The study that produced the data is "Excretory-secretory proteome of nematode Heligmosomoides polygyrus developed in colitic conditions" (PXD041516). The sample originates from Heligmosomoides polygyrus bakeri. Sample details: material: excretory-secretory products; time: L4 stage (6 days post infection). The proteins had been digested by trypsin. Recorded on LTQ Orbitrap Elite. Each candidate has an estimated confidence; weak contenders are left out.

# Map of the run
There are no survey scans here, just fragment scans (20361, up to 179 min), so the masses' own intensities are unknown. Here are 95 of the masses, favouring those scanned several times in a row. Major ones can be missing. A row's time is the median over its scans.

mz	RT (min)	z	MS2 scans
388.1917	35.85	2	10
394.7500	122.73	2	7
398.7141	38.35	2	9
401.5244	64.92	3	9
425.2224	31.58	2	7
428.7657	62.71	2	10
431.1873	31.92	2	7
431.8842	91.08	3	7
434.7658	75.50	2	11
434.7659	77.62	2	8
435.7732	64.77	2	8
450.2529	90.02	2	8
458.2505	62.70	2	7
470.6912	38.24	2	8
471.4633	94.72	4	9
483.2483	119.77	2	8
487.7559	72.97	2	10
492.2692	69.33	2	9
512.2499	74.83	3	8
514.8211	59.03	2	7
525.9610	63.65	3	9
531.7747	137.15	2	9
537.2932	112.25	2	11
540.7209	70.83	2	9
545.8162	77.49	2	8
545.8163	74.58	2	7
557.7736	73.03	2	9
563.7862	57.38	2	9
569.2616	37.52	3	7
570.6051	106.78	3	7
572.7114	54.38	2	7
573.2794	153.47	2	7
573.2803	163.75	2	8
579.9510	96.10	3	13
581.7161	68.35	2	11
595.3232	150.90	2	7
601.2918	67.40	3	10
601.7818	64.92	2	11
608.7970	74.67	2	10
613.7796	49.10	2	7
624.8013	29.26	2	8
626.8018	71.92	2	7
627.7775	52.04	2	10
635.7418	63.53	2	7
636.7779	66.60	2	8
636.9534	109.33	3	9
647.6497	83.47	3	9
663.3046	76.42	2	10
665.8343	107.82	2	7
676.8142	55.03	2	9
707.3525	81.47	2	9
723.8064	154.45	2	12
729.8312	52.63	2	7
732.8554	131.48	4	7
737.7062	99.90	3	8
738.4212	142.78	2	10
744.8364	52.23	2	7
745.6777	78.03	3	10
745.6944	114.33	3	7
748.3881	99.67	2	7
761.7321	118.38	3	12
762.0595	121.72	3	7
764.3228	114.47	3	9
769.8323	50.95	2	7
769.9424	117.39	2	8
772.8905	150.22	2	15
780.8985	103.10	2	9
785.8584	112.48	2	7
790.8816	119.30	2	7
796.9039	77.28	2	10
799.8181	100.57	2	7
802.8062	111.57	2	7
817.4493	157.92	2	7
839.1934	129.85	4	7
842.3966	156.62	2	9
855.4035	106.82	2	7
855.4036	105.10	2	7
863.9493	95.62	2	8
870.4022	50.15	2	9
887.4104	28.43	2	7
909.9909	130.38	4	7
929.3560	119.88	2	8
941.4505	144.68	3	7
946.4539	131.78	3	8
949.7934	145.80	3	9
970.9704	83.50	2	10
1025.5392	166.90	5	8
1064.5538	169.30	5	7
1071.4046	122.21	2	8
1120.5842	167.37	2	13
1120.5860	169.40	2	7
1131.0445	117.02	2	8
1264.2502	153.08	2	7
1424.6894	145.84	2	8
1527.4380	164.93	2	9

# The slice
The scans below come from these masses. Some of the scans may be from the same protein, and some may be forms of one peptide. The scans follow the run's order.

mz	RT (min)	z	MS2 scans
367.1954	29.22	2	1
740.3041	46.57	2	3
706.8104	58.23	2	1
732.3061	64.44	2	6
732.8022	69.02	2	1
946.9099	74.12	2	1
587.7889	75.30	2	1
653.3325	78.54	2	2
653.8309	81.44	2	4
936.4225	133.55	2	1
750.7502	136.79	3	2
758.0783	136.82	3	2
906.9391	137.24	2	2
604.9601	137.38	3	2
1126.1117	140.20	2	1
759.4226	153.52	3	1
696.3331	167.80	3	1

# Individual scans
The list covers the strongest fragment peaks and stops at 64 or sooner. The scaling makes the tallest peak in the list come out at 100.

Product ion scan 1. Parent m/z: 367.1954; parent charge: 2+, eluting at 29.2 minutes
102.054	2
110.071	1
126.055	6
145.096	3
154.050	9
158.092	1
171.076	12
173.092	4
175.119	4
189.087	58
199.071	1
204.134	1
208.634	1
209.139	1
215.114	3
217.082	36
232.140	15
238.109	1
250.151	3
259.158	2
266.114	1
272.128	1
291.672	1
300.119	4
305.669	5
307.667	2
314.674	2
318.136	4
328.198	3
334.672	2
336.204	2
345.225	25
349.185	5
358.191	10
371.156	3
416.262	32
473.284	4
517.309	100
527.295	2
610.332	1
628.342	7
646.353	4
Call: SETALGR
Probability: 0.99
Fragment annotation: 175.12 y1+, 232.14 y2+, 345.23 y3+, 416.26 y4+, 208.63 y4++, 517.31 y5+, 259.16 y5++, 646.35 y6+, 217.08 b2+, 158.09 y1-NH3+, 215.11 y2-NH3+, 328.20 y3-NH3+, 250.15 y5-H2O++, 628.34 y6-H2O+, 314.67 y6-H2O++, 199.07 b2-H2O+, 300.12 b3-H2O+, 371.16 b4-H2O+, 189.09 a2+, 358.19 prec-H2O++, 145.10 int TA-CO, 173.09 int TA, 102.05 imm(E)

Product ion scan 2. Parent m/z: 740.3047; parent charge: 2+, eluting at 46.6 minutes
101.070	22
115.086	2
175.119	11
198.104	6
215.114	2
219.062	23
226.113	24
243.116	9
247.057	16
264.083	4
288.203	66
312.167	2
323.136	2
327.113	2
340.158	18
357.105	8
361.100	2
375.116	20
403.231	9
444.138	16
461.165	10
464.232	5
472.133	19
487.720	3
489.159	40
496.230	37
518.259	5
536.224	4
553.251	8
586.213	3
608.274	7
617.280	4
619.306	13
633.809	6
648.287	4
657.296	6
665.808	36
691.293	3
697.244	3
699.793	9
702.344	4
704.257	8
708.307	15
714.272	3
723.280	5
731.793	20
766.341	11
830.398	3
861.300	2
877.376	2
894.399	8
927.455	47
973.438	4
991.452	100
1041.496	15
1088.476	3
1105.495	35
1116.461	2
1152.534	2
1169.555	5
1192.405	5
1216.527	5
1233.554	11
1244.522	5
Call: C[+45.9877]PQNPQM[+15.9949]TDDLR
Probability: 0.50
Other candidates: C[+45.9877]PQNPQM[+15.9949]TDDIR (0.50)
Fragment annotation, taking the likeliest candidate: 175.12 y1+, 288.20 y2+, 403.23 y3+, 518.26 y4+, 619.31 y5+, 766.34 y6+, 894.40 y7+, 991.45 y8+, 496.23 y8++, 1105.50 y9+, 553.25 y9++, 1233.55 y10+, 617.28 y10++, 665.81 y11++, 247.06 b2+, 375.12 b3+, 489.16 b4+, 586.21 b5+, 714.27 b6+, 861.30 b7+, 1192.41 b10+, 702.34 y6-CH4SO+, 830.40 y7-CH4SO+, 877.38 y7-NH3+, 927.46 y8-CH4SO+, 973.44 y8-H2O+, 464.23 y8-CH4SO++, 487.72 y8-NH3++, 1041.50 y9-CH4SO+, 1088.48 y9-NH3+, 1169.56 y10-CH4SO+, 1216.53 y10-NH3+, 608.27 y10-H2O++, 633.81 y11-CH4SO++, 657.30 y11-NH3++, 357.11 b3-H2O+, 472.13 b4-NH3+, 697.24 b6-NH3+, 219.06 a2+, 461.17 a4+, 708.31 prec-CH4SO++, 731.79 prec-NH3++, 704.26 int PQM[+15.9949]TDD, 101.07 imm(Q)

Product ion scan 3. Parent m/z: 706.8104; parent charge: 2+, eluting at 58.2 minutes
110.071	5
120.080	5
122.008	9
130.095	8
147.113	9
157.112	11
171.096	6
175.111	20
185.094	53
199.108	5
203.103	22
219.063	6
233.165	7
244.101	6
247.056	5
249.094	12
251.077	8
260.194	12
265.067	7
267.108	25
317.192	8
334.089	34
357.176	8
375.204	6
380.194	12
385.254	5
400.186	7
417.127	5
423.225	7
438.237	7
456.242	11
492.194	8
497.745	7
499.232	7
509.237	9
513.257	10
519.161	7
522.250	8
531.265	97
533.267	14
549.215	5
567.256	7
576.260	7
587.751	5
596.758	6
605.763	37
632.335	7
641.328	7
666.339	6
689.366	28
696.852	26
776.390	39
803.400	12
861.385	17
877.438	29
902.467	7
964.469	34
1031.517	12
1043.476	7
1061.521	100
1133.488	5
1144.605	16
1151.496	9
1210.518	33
Call: TTC[+45.9877]PSTSGVTDAAR
Probability: 0.99
Fragment annotation: 317.19 y3+, 533.27 y5+, 632.34 y6+, 776.39 y8+, 877.44 y9+, 964.47 y10+, 1061.52 y11+, 531.27 y11++, 1210.52 y12+, 605.76 y12++, 203.10 b2+, 596.76 y12-H2O++, 185.09 b2-H2O+, 334.09 b3-H2O+, 219.06 int C[+45.9877]P-CO, 247.06 int C[+45.9877]P

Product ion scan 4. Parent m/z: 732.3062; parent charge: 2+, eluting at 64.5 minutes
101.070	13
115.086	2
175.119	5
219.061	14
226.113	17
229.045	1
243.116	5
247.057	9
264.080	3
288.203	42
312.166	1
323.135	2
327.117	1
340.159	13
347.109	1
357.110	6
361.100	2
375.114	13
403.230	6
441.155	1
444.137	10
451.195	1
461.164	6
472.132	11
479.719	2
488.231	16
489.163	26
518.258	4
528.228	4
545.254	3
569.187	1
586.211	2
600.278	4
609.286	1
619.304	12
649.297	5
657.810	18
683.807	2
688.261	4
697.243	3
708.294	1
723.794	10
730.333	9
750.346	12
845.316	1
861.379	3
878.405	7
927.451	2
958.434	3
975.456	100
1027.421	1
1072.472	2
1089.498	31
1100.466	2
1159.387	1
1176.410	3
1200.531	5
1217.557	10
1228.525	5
Call: C[+45.9877]PQNPQMTDDLR
Probability: 0.50
Other candidates: C[+45.9877]PQNPQMTDDIR (0.50)
Fragment annotation, taking the likeliest candidate: 175.12 y1+, 288.20 y2+, 403.23 y3+, 518.26 y4+, 619.30 y5+, 750.35 y6+, 878.41 y7+, 975.46 y8+, 488.23 y8++, 1089.50 y9+, 545.25 y9++, 1217.56 y10+, 609.29 y10++, 657.81 y11++, 247.06 b2+, 375.11 b3+, 489.16 b4+, 586.21 b5+, 845.32 b7+, 1176.41 b10+, 861.38 y7-NH3+, 958.43 y8-NH3+, 479.72 y8-NH3++, 1072.47 y9-NH3+, 1200.53 y10-NH3+, 600.28 y10-H2O++, 649.30 y11-NH3++, 229.05 b2-H2O+, 472.13 b4-NH3+, 569.19 b5-NH3+, 697.24 b6-NH3+, 1159.39 b10-NH3+, 219.06 a2+, 461.16 a4+, 723.79 prec-NH3++, 340.16 int PQN, 688.26 int PQMTDD, 101.07 imm(Q)

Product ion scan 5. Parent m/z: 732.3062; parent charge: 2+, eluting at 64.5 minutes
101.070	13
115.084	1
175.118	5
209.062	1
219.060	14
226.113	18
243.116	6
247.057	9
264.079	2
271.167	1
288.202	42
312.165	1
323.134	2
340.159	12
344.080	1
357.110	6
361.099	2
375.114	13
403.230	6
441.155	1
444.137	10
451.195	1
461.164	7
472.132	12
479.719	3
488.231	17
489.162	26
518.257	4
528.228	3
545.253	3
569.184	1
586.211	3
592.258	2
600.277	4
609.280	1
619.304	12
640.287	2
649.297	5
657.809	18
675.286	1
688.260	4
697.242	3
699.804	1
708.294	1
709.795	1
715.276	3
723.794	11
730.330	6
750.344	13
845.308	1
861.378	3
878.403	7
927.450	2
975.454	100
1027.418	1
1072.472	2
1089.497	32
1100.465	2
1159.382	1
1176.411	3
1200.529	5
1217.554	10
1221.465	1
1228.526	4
Call: C[+45.9877]PQNPQMTDDLR
Probability: 0.50
Other candidates: C[+45.9877]PQNPQMTDDIR (0.50)
Fragment annotation, taking the likeliest candidate: 175.12 y1+, 288.20 y2+, 403.23 y3+, 518.26 y4+, 619.30 y5+, 750.34 y6+, 878.40 y7+, 975.45 y8+, 488.23 y8++, 1089.50 y9+, 545.25 y9++, 1217.55 y10+, 609.28 y10++, 657.81 y11++, 247.06 b2+, 375.11 b3+, 489.16 b4+, 586.21 b5+, 845.31 b7+, 1176.41 b10+, 861.38 y7-NH3+, 479.72 y8-NH3++, 1072.47 y9-NH3+, 1200.53 y10-NH3+, 600.28 y10-H2O++, 649.30 y11-NH3++, 472.13 b4-NH3+, 569.18 b5-NH3+, 697.24 b6-NH3+, 1159.38 b10-NH3+, 219.06 a2+, 461.16 a4+, 723.79 prec-NH3++, 340.16 int PQN, 688.26 int PQMTDD, 101.07 imm(Q)

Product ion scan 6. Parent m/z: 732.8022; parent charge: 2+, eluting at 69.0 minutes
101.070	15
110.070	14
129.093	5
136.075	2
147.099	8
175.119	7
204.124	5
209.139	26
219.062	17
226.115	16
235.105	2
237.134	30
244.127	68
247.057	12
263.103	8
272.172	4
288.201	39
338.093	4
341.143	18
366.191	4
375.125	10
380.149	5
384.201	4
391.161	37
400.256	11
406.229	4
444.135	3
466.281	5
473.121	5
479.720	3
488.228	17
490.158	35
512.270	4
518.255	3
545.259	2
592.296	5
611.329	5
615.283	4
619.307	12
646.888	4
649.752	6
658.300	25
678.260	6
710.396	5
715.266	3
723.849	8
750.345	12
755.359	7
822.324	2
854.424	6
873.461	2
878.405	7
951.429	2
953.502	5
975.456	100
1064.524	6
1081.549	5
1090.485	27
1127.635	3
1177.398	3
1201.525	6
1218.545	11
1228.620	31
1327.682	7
Call: C[+45.9877]PQN[+0.9840]PQMTDDLR
Probability: 0.50
Other candidates: C[+45.9877]PQN[+0.9840]PQMTDDIR (0.50)
Fragment annotation, taking the likeliest candidate: 175.12 y1+, 288.20 y2+, 518.26 y4+, 619.31 y5+, 750.35 y6+, 878.41 y7+, 975.46 y8+, 488.23 y8++, 1090.49 y9+, 1218.55 y10+, 658.30 y11++, 247.06 b2+, 1177.40 b10+, 479.72 y8-NH3++, 1201.53 y10-NH3+, 473.12 b4-NH3+, 219.06 a2+, 341.14 int PQN[+0.9840], 101.07 imm(Q)

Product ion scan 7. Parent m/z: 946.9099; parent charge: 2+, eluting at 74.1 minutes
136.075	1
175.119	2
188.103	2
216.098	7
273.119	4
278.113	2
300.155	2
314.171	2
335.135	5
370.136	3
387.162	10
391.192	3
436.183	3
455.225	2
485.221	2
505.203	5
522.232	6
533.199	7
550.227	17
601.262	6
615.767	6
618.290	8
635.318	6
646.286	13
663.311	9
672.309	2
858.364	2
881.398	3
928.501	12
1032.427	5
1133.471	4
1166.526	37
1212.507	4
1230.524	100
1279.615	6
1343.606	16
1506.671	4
Call: NTGNYLPTSSNMQYM[+15.9949]R
Probability: 0.85
Other candidates: NTGNYLPTSSNM[+15.9949]QYMR (0.05)
Fragment annotation, taking the likeliest candidate: 175.12 y1+, 485.22 y3+, 858.36 y6+, 1032.43 y8+, 1133.47 y9+, 1230.52 y10+, 615.77 y10++, 1343.61 y11+, 672.31 y11++, 1506.67 y12+, 216.10 b2+, 273.12 b3+, 387.16 b4+, 550.23 b5+, 663.31 b6+, 881.40 y7-CH4SO+, 1166.53 y10-CH4SO+, 1212.51 y10-H2O+, 1279.62 y11-CH4SO+, 370.14 b4-NH3+, 533.20 b5-NH3+, 646.29 b6-NH3+, 188.10 a2+, 522.23 a5+, 635.32 a6+, 278.11 int NY, 335.14 int GNY, 436.18 int TGNY, 136.08 imm(Y)

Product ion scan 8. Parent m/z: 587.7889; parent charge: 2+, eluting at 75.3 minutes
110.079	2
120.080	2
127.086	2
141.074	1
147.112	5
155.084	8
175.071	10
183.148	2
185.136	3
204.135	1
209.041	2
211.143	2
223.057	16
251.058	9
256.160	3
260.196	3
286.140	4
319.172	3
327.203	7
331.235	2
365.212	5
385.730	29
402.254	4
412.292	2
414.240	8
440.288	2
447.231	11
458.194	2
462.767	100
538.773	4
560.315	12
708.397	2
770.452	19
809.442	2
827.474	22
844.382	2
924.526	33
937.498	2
Call: TC[+45.9877]PGPLIQSGR
Probability: 0.99
Fragment annotation: 319.17 y3+, 447.23 y4+, 560.32 y5+, 770.45 y7+, 385.73 y7++, 827.47 y8+, 414.24 y8++, 924.53 y9+, 462.77 y9++, 223.06 a2+, 183.15 int PL-CO, 211.14 int PL

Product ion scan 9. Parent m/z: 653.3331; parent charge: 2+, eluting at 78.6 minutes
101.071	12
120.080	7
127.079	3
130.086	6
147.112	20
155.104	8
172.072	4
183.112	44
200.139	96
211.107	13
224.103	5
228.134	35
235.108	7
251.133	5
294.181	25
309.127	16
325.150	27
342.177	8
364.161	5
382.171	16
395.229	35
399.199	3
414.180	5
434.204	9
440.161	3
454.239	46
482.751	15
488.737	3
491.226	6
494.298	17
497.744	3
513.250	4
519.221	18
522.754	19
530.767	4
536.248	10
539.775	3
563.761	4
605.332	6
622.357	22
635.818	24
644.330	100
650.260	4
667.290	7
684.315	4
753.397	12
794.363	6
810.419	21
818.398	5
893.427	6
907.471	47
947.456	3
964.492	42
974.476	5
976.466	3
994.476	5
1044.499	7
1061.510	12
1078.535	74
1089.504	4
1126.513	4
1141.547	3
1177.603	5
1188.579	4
Call: QVNGPGMQVTFK
Probability: 0.99
Fragment annotation: 147.11 y1+, 294.18 y2+, 395.23 y3+, 494.30 y4+, 622.36 y5+, 753.40 y6+, 810.42 y7+, 907.47 y8+, 454.24 y8++, 964.49 y9+, 482.75 y9++, 1078.54 y10+, 539.78 y10++, 1177.60 y11+, 228.13 b2+, 342.18 b3+, 399.20 b4+, 684.32 b7+, 130.09 y1-NH3+, 605.33 y5-NH3+, 1061.51 y10-NH3+, 530.77 y10-H2O++, 211.11 b2-NH3+, 325.15 b3-NH3+, 382.17 b4-NH3+, 536.25 b6-NH3+, 667.29 b7-NH3+, 794.36 b8-H2O+, 893.43 b9-H2O+, 994.48 b10-H2O+, 1141.55 b11-H2O+, 101.07 a1+, 200.14 a2+, 644.33 prec-H2O++, 172.07 int NG, 414.18 int PGMQ, 513.25 int PGMQV, 120.08 imm(F)

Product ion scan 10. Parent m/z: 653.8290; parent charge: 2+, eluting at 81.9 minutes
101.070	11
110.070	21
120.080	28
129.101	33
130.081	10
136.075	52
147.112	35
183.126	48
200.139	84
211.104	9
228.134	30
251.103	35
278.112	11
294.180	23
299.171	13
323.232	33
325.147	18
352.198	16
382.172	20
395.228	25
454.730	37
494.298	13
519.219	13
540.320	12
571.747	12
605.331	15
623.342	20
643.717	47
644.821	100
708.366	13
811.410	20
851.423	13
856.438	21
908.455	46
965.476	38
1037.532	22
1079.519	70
Relative to scan 9, the neutral mass is about 0.99 Da heavier. Shared peaks include that scan's b2+, y1+, y2+, y3+ and y4+. Shifted by that mass, divided by the ion's charge: scan 9's y5+ to 623.34, y7+ to 811.41, y8+ to 908.46, y8++ to 454.73, y9+ to 965.48.
Call: QVNGPGMQ[+0.9840]VTFK
Probability: 0.98
Fragment annotation: 147.11 y1+, 294.18 y2+, 395.23 y3+, 494.30 y4+, 623.34 y5+, 811.41 y7+, 908.46 y8+, 454.73 y8++, 965.48 y9+, 1079.52 y10+, 228.13 b2+, 129.10 y1-H2O+, 605.33 y5-H2O+, 325.15 b3-NH3+, 382.17 b4-NH3+, 101.07 a1+, 200.14 a2+, 644.82 prec-H2O++, 120.08 imm(F)

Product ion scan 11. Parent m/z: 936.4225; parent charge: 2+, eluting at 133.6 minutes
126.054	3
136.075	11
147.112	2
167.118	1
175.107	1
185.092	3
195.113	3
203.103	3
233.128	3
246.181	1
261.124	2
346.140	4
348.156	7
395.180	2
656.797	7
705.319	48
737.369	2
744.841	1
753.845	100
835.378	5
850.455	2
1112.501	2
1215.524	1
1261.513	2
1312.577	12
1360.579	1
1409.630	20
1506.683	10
Call: TTYPPPTC[+45.9877]DIATGLC[+45.9877]VK
Probability: 0.99
Fragment annotation: 147.11 y1+, 246.18 y2+, 395.18 y3+, 737.37 y7+, 850.46 y8+, 1215.52 y11+, 1312.58 y12+, 656.80 y12++, 1409.63 y13+, 705.32 y13++, 1506.68 y14+, 753.85 y14++, 835.38 y15++, 203.10 b2+, 744.84 y14-H2O++, 185.09 b2-H2O+, 348.16 b3-H2O+, 175.11 a2+, 167.12 int PP-CO, 195.11 int PP, 233.13 int YP-CO, 261.12 int YP, 136.08 imm(Y)

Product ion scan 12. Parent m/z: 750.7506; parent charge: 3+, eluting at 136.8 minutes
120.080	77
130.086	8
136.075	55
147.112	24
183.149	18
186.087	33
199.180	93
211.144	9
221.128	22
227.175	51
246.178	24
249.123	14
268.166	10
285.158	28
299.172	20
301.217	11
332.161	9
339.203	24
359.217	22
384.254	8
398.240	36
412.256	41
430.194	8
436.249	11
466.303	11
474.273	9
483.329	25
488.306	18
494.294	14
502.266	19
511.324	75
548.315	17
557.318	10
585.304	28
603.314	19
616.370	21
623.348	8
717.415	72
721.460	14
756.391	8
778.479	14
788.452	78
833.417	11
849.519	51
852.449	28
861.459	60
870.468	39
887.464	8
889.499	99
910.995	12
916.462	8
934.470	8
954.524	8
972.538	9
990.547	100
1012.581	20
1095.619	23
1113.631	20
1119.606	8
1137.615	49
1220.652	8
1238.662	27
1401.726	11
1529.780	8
Call: LIGQVPIGAYTFTTATQEIVK
Probability: 0.99
Fragment annotation: 147.11 y1+, 246.18 y2+, 488.31 y4+, 616.37 y5+, 717.42 y6+, 788.45 y7+, 889.50 y8+, 990.55 y9+, 1137.62 y10+, 1238.66 y11+, 1401.73 y12+, 1529.78 y14+, 870.47 y16++, 227.18 b2+, 412.26 b4+, 511.32 b5+, 721.46 b7+, 778.48 b8+, 849.52 b9+, 1012.58 b10+, 1113.63 b11+, 130.09 y1-NH3+, 436.25 y8-H2O++, 972.54 y9-H2O+, 1119.61 y10-H2O+, 1220.65 y11-H2O+, 756.39 y14-H2O++, 861.46 y16-H2O++, 911.00 y17-H2O++, 494.29 b5-NH3+, 1095.62 b11-H2O+, 199.18 a2+, 483.33 a5+, 183.15 int PI-CO, 186.09 int GQ, 211.14 int PI, 221.13 int TF-CO, 249.12 int TF, 268.17 int PIG, 285.16 int GQV, 299.17 int IGQ, 339.20 int PIGA, 398.24 int IGQV, 430.19 int ATQE, 502.27 int PIGAY, 603.31 int PIGAYT, 120.08 imm(F), 136.08 imm(Y)

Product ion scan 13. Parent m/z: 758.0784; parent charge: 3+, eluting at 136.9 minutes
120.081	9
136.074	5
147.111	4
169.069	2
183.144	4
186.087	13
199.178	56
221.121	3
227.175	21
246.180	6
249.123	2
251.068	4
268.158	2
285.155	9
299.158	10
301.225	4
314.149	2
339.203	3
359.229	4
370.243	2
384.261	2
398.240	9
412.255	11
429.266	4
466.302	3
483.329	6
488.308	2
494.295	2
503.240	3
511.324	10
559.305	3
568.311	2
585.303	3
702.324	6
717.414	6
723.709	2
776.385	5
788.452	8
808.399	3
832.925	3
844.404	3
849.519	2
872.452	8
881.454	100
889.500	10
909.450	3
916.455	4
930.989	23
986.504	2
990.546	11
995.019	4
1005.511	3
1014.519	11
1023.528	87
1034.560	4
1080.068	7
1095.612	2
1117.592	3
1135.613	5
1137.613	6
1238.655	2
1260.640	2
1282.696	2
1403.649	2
Call: unknown

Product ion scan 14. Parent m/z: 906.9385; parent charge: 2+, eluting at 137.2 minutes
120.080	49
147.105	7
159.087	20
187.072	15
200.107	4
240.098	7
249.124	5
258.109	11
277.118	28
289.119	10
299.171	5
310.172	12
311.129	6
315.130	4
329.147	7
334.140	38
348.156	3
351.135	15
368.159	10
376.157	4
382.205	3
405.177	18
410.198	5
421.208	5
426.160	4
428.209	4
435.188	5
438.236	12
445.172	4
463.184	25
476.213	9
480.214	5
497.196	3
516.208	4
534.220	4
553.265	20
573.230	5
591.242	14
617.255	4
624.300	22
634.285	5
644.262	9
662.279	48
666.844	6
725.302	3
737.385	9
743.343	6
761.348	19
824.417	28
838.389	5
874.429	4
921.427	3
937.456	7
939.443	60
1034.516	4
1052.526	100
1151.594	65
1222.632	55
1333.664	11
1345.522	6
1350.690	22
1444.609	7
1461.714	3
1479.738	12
Call: DAFEQAVIDSLADQYK
Probability: 0.99
Fragment annotation: 438.24 y3+, 553.27 y4+, 624.30 y5+, 737.39 y6+, 824.42 y7+, 939.44 y8+, 1052.53 y9+, 1151.59 y10+, 1222.63 y11+, 1350.69 y12+, 1479.74 y13+, 187.07 b2+, 334.14 b3+, 463.18 b4+, 591.24 b5+, 662.28 b6+, 761.35 b7+, 874.43 b8+, 421.21 y3-NH3+, 921.43 y8-H2O+, 1034.52 y9-H2O+, 1333.66 y12-NH3+, 666.84 y12-H2O++, 1461.71 y13-H2O+, 445.17 b4-H2O+, 573.23 b5-H2O+, 644.26 b6-H2O+, 743.34 b7-H2O+, 435.19 a4+, 634.29 a6+, 240.10 int EQ-H2O, 249.12 int FE-CO, 258.11 int EQ, 277.12 int FE, 299.17 int QAV, 315.13 int ADQ, 329.15 int EQA, 348.16 int AFE, 405.18 int FEQ, 476.21 int AFEQ, 120.08 imm(F)

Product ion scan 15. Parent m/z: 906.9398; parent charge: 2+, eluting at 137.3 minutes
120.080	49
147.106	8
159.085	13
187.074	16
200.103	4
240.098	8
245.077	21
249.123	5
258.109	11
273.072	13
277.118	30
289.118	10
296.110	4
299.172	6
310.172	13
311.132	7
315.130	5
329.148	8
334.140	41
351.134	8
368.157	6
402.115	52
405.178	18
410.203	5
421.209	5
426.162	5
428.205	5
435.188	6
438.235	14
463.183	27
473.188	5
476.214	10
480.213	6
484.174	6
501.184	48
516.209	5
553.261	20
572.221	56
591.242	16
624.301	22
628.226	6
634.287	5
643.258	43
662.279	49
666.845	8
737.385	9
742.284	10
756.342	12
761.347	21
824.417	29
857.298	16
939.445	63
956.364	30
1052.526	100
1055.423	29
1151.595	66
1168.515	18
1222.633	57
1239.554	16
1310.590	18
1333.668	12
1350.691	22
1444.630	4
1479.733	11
Same precursor as scan 14 and at about the same time. Recurring here: scan 14's y6+, y7+, y8+, y9+, y10+, y11+, y12+ and y13+.
Call: DAFEQAVIDSLADQYK
Probability: 0.99
Fragment annotation: 438.24 y3+, 553.26 y4+, 624.30 y5+, 737.39 y6+, 824.42 y7+, 939.45 y8+, 1052.53 y9+, 1151.60 y10+, 1222.63 y11+, 1350.69 y12+, 1479.73 y13+, 187.07 b2+, 334.14 b3+, 463.18 b4+, 591.24 b5+, 662.28 b6+, 761.35 b7+, 421.21 y3-NH3+, 1333.67 y12-NH3+, 666.85 y12-H2O++, 435.19 a4+, 634.29 a6+, 200.10 int QA, 240.10 int EQ-H2O, 249.12 int FE-CO, 258.11 int EQ, 277.12 int FE, 299.17 int QAV, 315.13 int ADQ, 329.15 int EQA, 405.18 int FEQ, 476.21 int AFEQ, 120.08 imm(F)

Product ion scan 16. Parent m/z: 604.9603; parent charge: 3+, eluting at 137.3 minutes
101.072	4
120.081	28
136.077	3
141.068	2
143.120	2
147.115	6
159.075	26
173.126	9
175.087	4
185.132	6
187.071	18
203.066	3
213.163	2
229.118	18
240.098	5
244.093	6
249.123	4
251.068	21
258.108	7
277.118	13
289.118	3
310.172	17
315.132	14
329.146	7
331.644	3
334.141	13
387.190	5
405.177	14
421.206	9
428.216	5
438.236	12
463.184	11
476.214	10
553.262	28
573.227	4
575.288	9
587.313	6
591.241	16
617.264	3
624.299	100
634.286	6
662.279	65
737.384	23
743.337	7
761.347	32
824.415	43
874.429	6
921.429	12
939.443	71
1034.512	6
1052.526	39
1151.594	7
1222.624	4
The same neutral mass as scan 14, at another charge and at about the same time. The peaks in common include scan 14's y4+, y5+, y6+, y7+, y8+, y9+, y10+ and y11+.
Call: DAFEQAVIDSLADQYK
Probability: 0.99
Fragment annotation: 147.12 y1+, 438.24 y3+, 553.26 y4+, 624.30 y5+, 737.38 y6+, 824.42 y7+, 939.44 y8+, 1052.53 y9+, 1151.59 y10+, 1222.62 y11+, 187.07 b2+, 334.14 b3+, 463.18 b4+, 591.24 b5+, 662.28 b6+, 761.35 b7+, 874.43 b8+, 421.21 y3-NH3+, 921.43 y8-H2O+, 1034.51 y9-H2O+, 573.23 b5-H2O+, 743.34 b7-H2O+, 159.08 a2+, 634.29 a6+, 203.07 int DS, 229.12 int ID, 240.10 int EQ-H2O, 244.09 int DQ, 249.12 int FE-CO, 258.11 int EQ, 277.12 int FE, 315.13 int ADQ, 329.15 int EQA, 387.19 int DSLA, 405.18 int FEQ, 428.22 int EQAV, 476.21 int AFEQ, 101.07 imm(Q), 120.08 imm(F), 136.08 imm(Y)

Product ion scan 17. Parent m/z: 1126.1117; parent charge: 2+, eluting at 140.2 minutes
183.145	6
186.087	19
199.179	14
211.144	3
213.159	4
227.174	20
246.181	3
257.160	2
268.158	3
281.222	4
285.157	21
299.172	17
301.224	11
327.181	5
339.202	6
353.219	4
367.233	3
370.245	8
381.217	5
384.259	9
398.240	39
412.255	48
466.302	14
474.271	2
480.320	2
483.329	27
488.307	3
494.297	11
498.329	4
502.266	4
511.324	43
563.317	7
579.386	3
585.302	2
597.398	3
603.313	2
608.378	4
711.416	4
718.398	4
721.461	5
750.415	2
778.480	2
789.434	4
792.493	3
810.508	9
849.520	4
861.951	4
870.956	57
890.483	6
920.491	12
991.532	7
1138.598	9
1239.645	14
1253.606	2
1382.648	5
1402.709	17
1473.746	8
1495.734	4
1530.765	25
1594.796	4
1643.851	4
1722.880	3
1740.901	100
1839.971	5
Relative to scan 12, this peptide measures about 0.98 Da heavier. Shared peaks include scan 12's b2+, b4+, b5+, b7+, b8+, b9+, y2+ and y4+. Moved by the same mass: that scan's y6+ to 718.40, y7+ to 789.43, y8+ to 890.48, y9+ to 991.53, y10+ to 1138.60.
Call: LIGQVPIGAYTFTTATQ[+0.9840]EIVK
Probability: 0.95
Fragment annotation: 246.18 y2+, 488.31 y4+, 718.40 y6+, 789.43 y7+, 890.48 y8+, 991.53 y9+, 1138.60 y10+, 1239.65 y11+, 1402.71 y12+, 1473.75 y13+, 1530.77 y14+, 1643.85 y15+, 1740.90 y16+, 870.96 y16++, 1839.97 y17+, 920.49 y17++, 227.17 b2+, 412.26 b4+, 511.32 b5+, 608.38 b6+, 721.46 b7+, 778.48 b8+, 849.52 b9+, 1722.88 y16-H2O+, 861.95 y16-H2O++, 494.30 b5-NH3+, 199.18 a2+, 384.26 a4+, 483.33 a5+, 186.09 int GQ, 211.14 int PI, 213.16 int IV, 285.16 int GQV, 299.17 int IGQ, 339.20 int PIGA, 367.23 int VPIG, 398.24 int IGQV, 502.27 int PIGAY, 603.31 int PIGAYT

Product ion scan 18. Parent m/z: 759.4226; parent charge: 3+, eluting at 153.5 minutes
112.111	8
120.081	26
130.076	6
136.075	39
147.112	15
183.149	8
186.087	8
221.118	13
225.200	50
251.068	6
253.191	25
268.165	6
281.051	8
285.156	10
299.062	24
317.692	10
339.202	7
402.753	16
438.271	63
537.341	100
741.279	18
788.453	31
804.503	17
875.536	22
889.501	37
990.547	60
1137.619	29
Against scan 12, the neutral mass is about 26.02 Da heavier. Recurring here: that scan's y1+, y7+, y8+, y9+ and y10+. Moved by the same mass: scan 12's b2+ to 253.19, b4+ to 438.27, b5+ to 537.34, b8+ to 804.50, b9+ to 875.54.
Call: [+26.0157]-LIGQVPIGAYTFTTATQEIVK
Probability: 0.85
Fragment annotation: 147.11 y1+, 788.45 y7+, 889.50 y8+, 990.55 y9+, 1137.62 y10+, 253.19 b2+, 438.27 b4+, 537.34 b5+, 804.50 b8+, 875.54 b9+, 112.11 a1+, 186.09 int GQ, 268.17 int PIG, 285.16 int GQV, 339.20 int PIGA, 120.08 imm(F), 136.08 imm(Y)

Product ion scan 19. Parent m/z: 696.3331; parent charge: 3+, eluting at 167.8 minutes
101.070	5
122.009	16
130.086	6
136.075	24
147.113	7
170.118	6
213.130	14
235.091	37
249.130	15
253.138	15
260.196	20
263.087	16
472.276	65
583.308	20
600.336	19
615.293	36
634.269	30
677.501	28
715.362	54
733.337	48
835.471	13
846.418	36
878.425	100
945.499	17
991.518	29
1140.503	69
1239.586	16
Call: IC[+45.9877]TAQAVLVC[+45.9877]LYDQPDLK at M+2
Probability: 0.90
Fragment annotation: 147.11 y1+, 260.20 y2+, 472.28 y4+, 600.34 y5+, 715.36 y6+, 878.43 y7+, 991.52 y8+, 1140.50 y9+, 1239.59 y10+, 263.09 b2+, 634.27 b6+, 733.34 b7+, 846.42 b8+, 945.50 b9+, 130.09 y1-NH3+, 583.31 y5-NH3+, 235.09 a2+, 101.07 imm(Q), 136.08 imm(Y)

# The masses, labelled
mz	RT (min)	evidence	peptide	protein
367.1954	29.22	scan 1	SETALGR	Venom allergen/ancylostoma secreted protein-like 1 isoform 2 (G4XWW4)
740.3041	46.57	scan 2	C[+45.9877]PQNPQM[+15.9949]TDDLR (I or L uncertain)	Venom allergen/ancylostoma secreted protein-like 1 isoform 2 (G4XWW4)
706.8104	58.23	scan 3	TTC[+45.9877]PSTSGVTDAAR	Venom allergen/ancylostoma secreted protein-like 1 isoform 2 (G4XWW4)
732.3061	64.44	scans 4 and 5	C[+45.9877]PQNPQMTDDLR (I or L uncertain)	Venom allergen/ancylostoma secreted protein-like 1 isoform 2 (G4XWW4)
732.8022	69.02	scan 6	C[+45.9877]PQN[+0.9840]PQMTDDLR (I or L uncertain)	Venom allergen/ancylostoma secreted protein-like 1 isoform 2 (G4XWW4)
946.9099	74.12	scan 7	NTGNYLPTSSNMQYM[+15.9949]R (site uncertain)	Venom allergen/ancylostoma secreted protein-like 1 isoform 2 (G4XWW4)
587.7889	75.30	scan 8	TC[+45.9877]PGPLIQSGR	Venom allergen/ancylostoma secreted protein-like 1 isoform 2 (G4XWW4)
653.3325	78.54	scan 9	QVNGPGMQVTFK	Venom allergen/ancylostoma secreted protein-like 1 isoform 2 (G4XWW4)
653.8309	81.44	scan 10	QVNGPGMQ[+0.9840]VTFK	Venom allergen/ancylostoma secreted protein-like 1 isoform 2 (G4XWW4)
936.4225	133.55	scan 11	TTYPPPTC[+45.9877]DIATGLC[+45.9877]VK	Venom allergen/ancylostoma secreted protein-like 1 isoform 2 (G4XWW4)
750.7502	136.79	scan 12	LIGQVPIGAYTFTTATQEIVK	Venom allergen/ancylostoma secreted protein-like 1 isoform 2 (G4XWW4)
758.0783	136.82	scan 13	not assigned	-
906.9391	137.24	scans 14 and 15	DAFEQAVIDSLADQYK	glutathione transferase (A0A183GPP6)
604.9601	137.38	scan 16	DAFEQAVIDSLADQYK	glutathione transferase (A0A183GPP6)
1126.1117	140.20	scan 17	LIGQVPIGAYTFTTATQ[+0.9840]EIVK	Venom allergen/ancylostoma secreted protein-like 1 isoform 2 (G4XWW4)
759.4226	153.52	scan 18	[+26.0157]-LIGQVPIGAYTFTTATQEIVK	Venom allergen/ancylostoma secreted protein-like 1 isoform 2 (G4XWW4)
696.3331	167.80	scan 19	IC[+45.9877]TAQAVLVC[+45.9877]LYDQPDLK at M+2	Venom allergen/ancylostoma secreted protein-like 1 isoform 2 (G4XWW4)

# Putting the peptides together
- Scans 1, 2, 3, 4, 5, 6, 7, 8, 9, 10, 11, 12, 17, 18 and 19: 9 peptides of Venom allergen/ancylostoma secreted protein-like 1 isoform 2 (G4XWW4). These scans cover residues 19-32, 177-194, 217-233, 283-294, 306-312, 316-331, 346-377 and 385-396 of its 472 residues.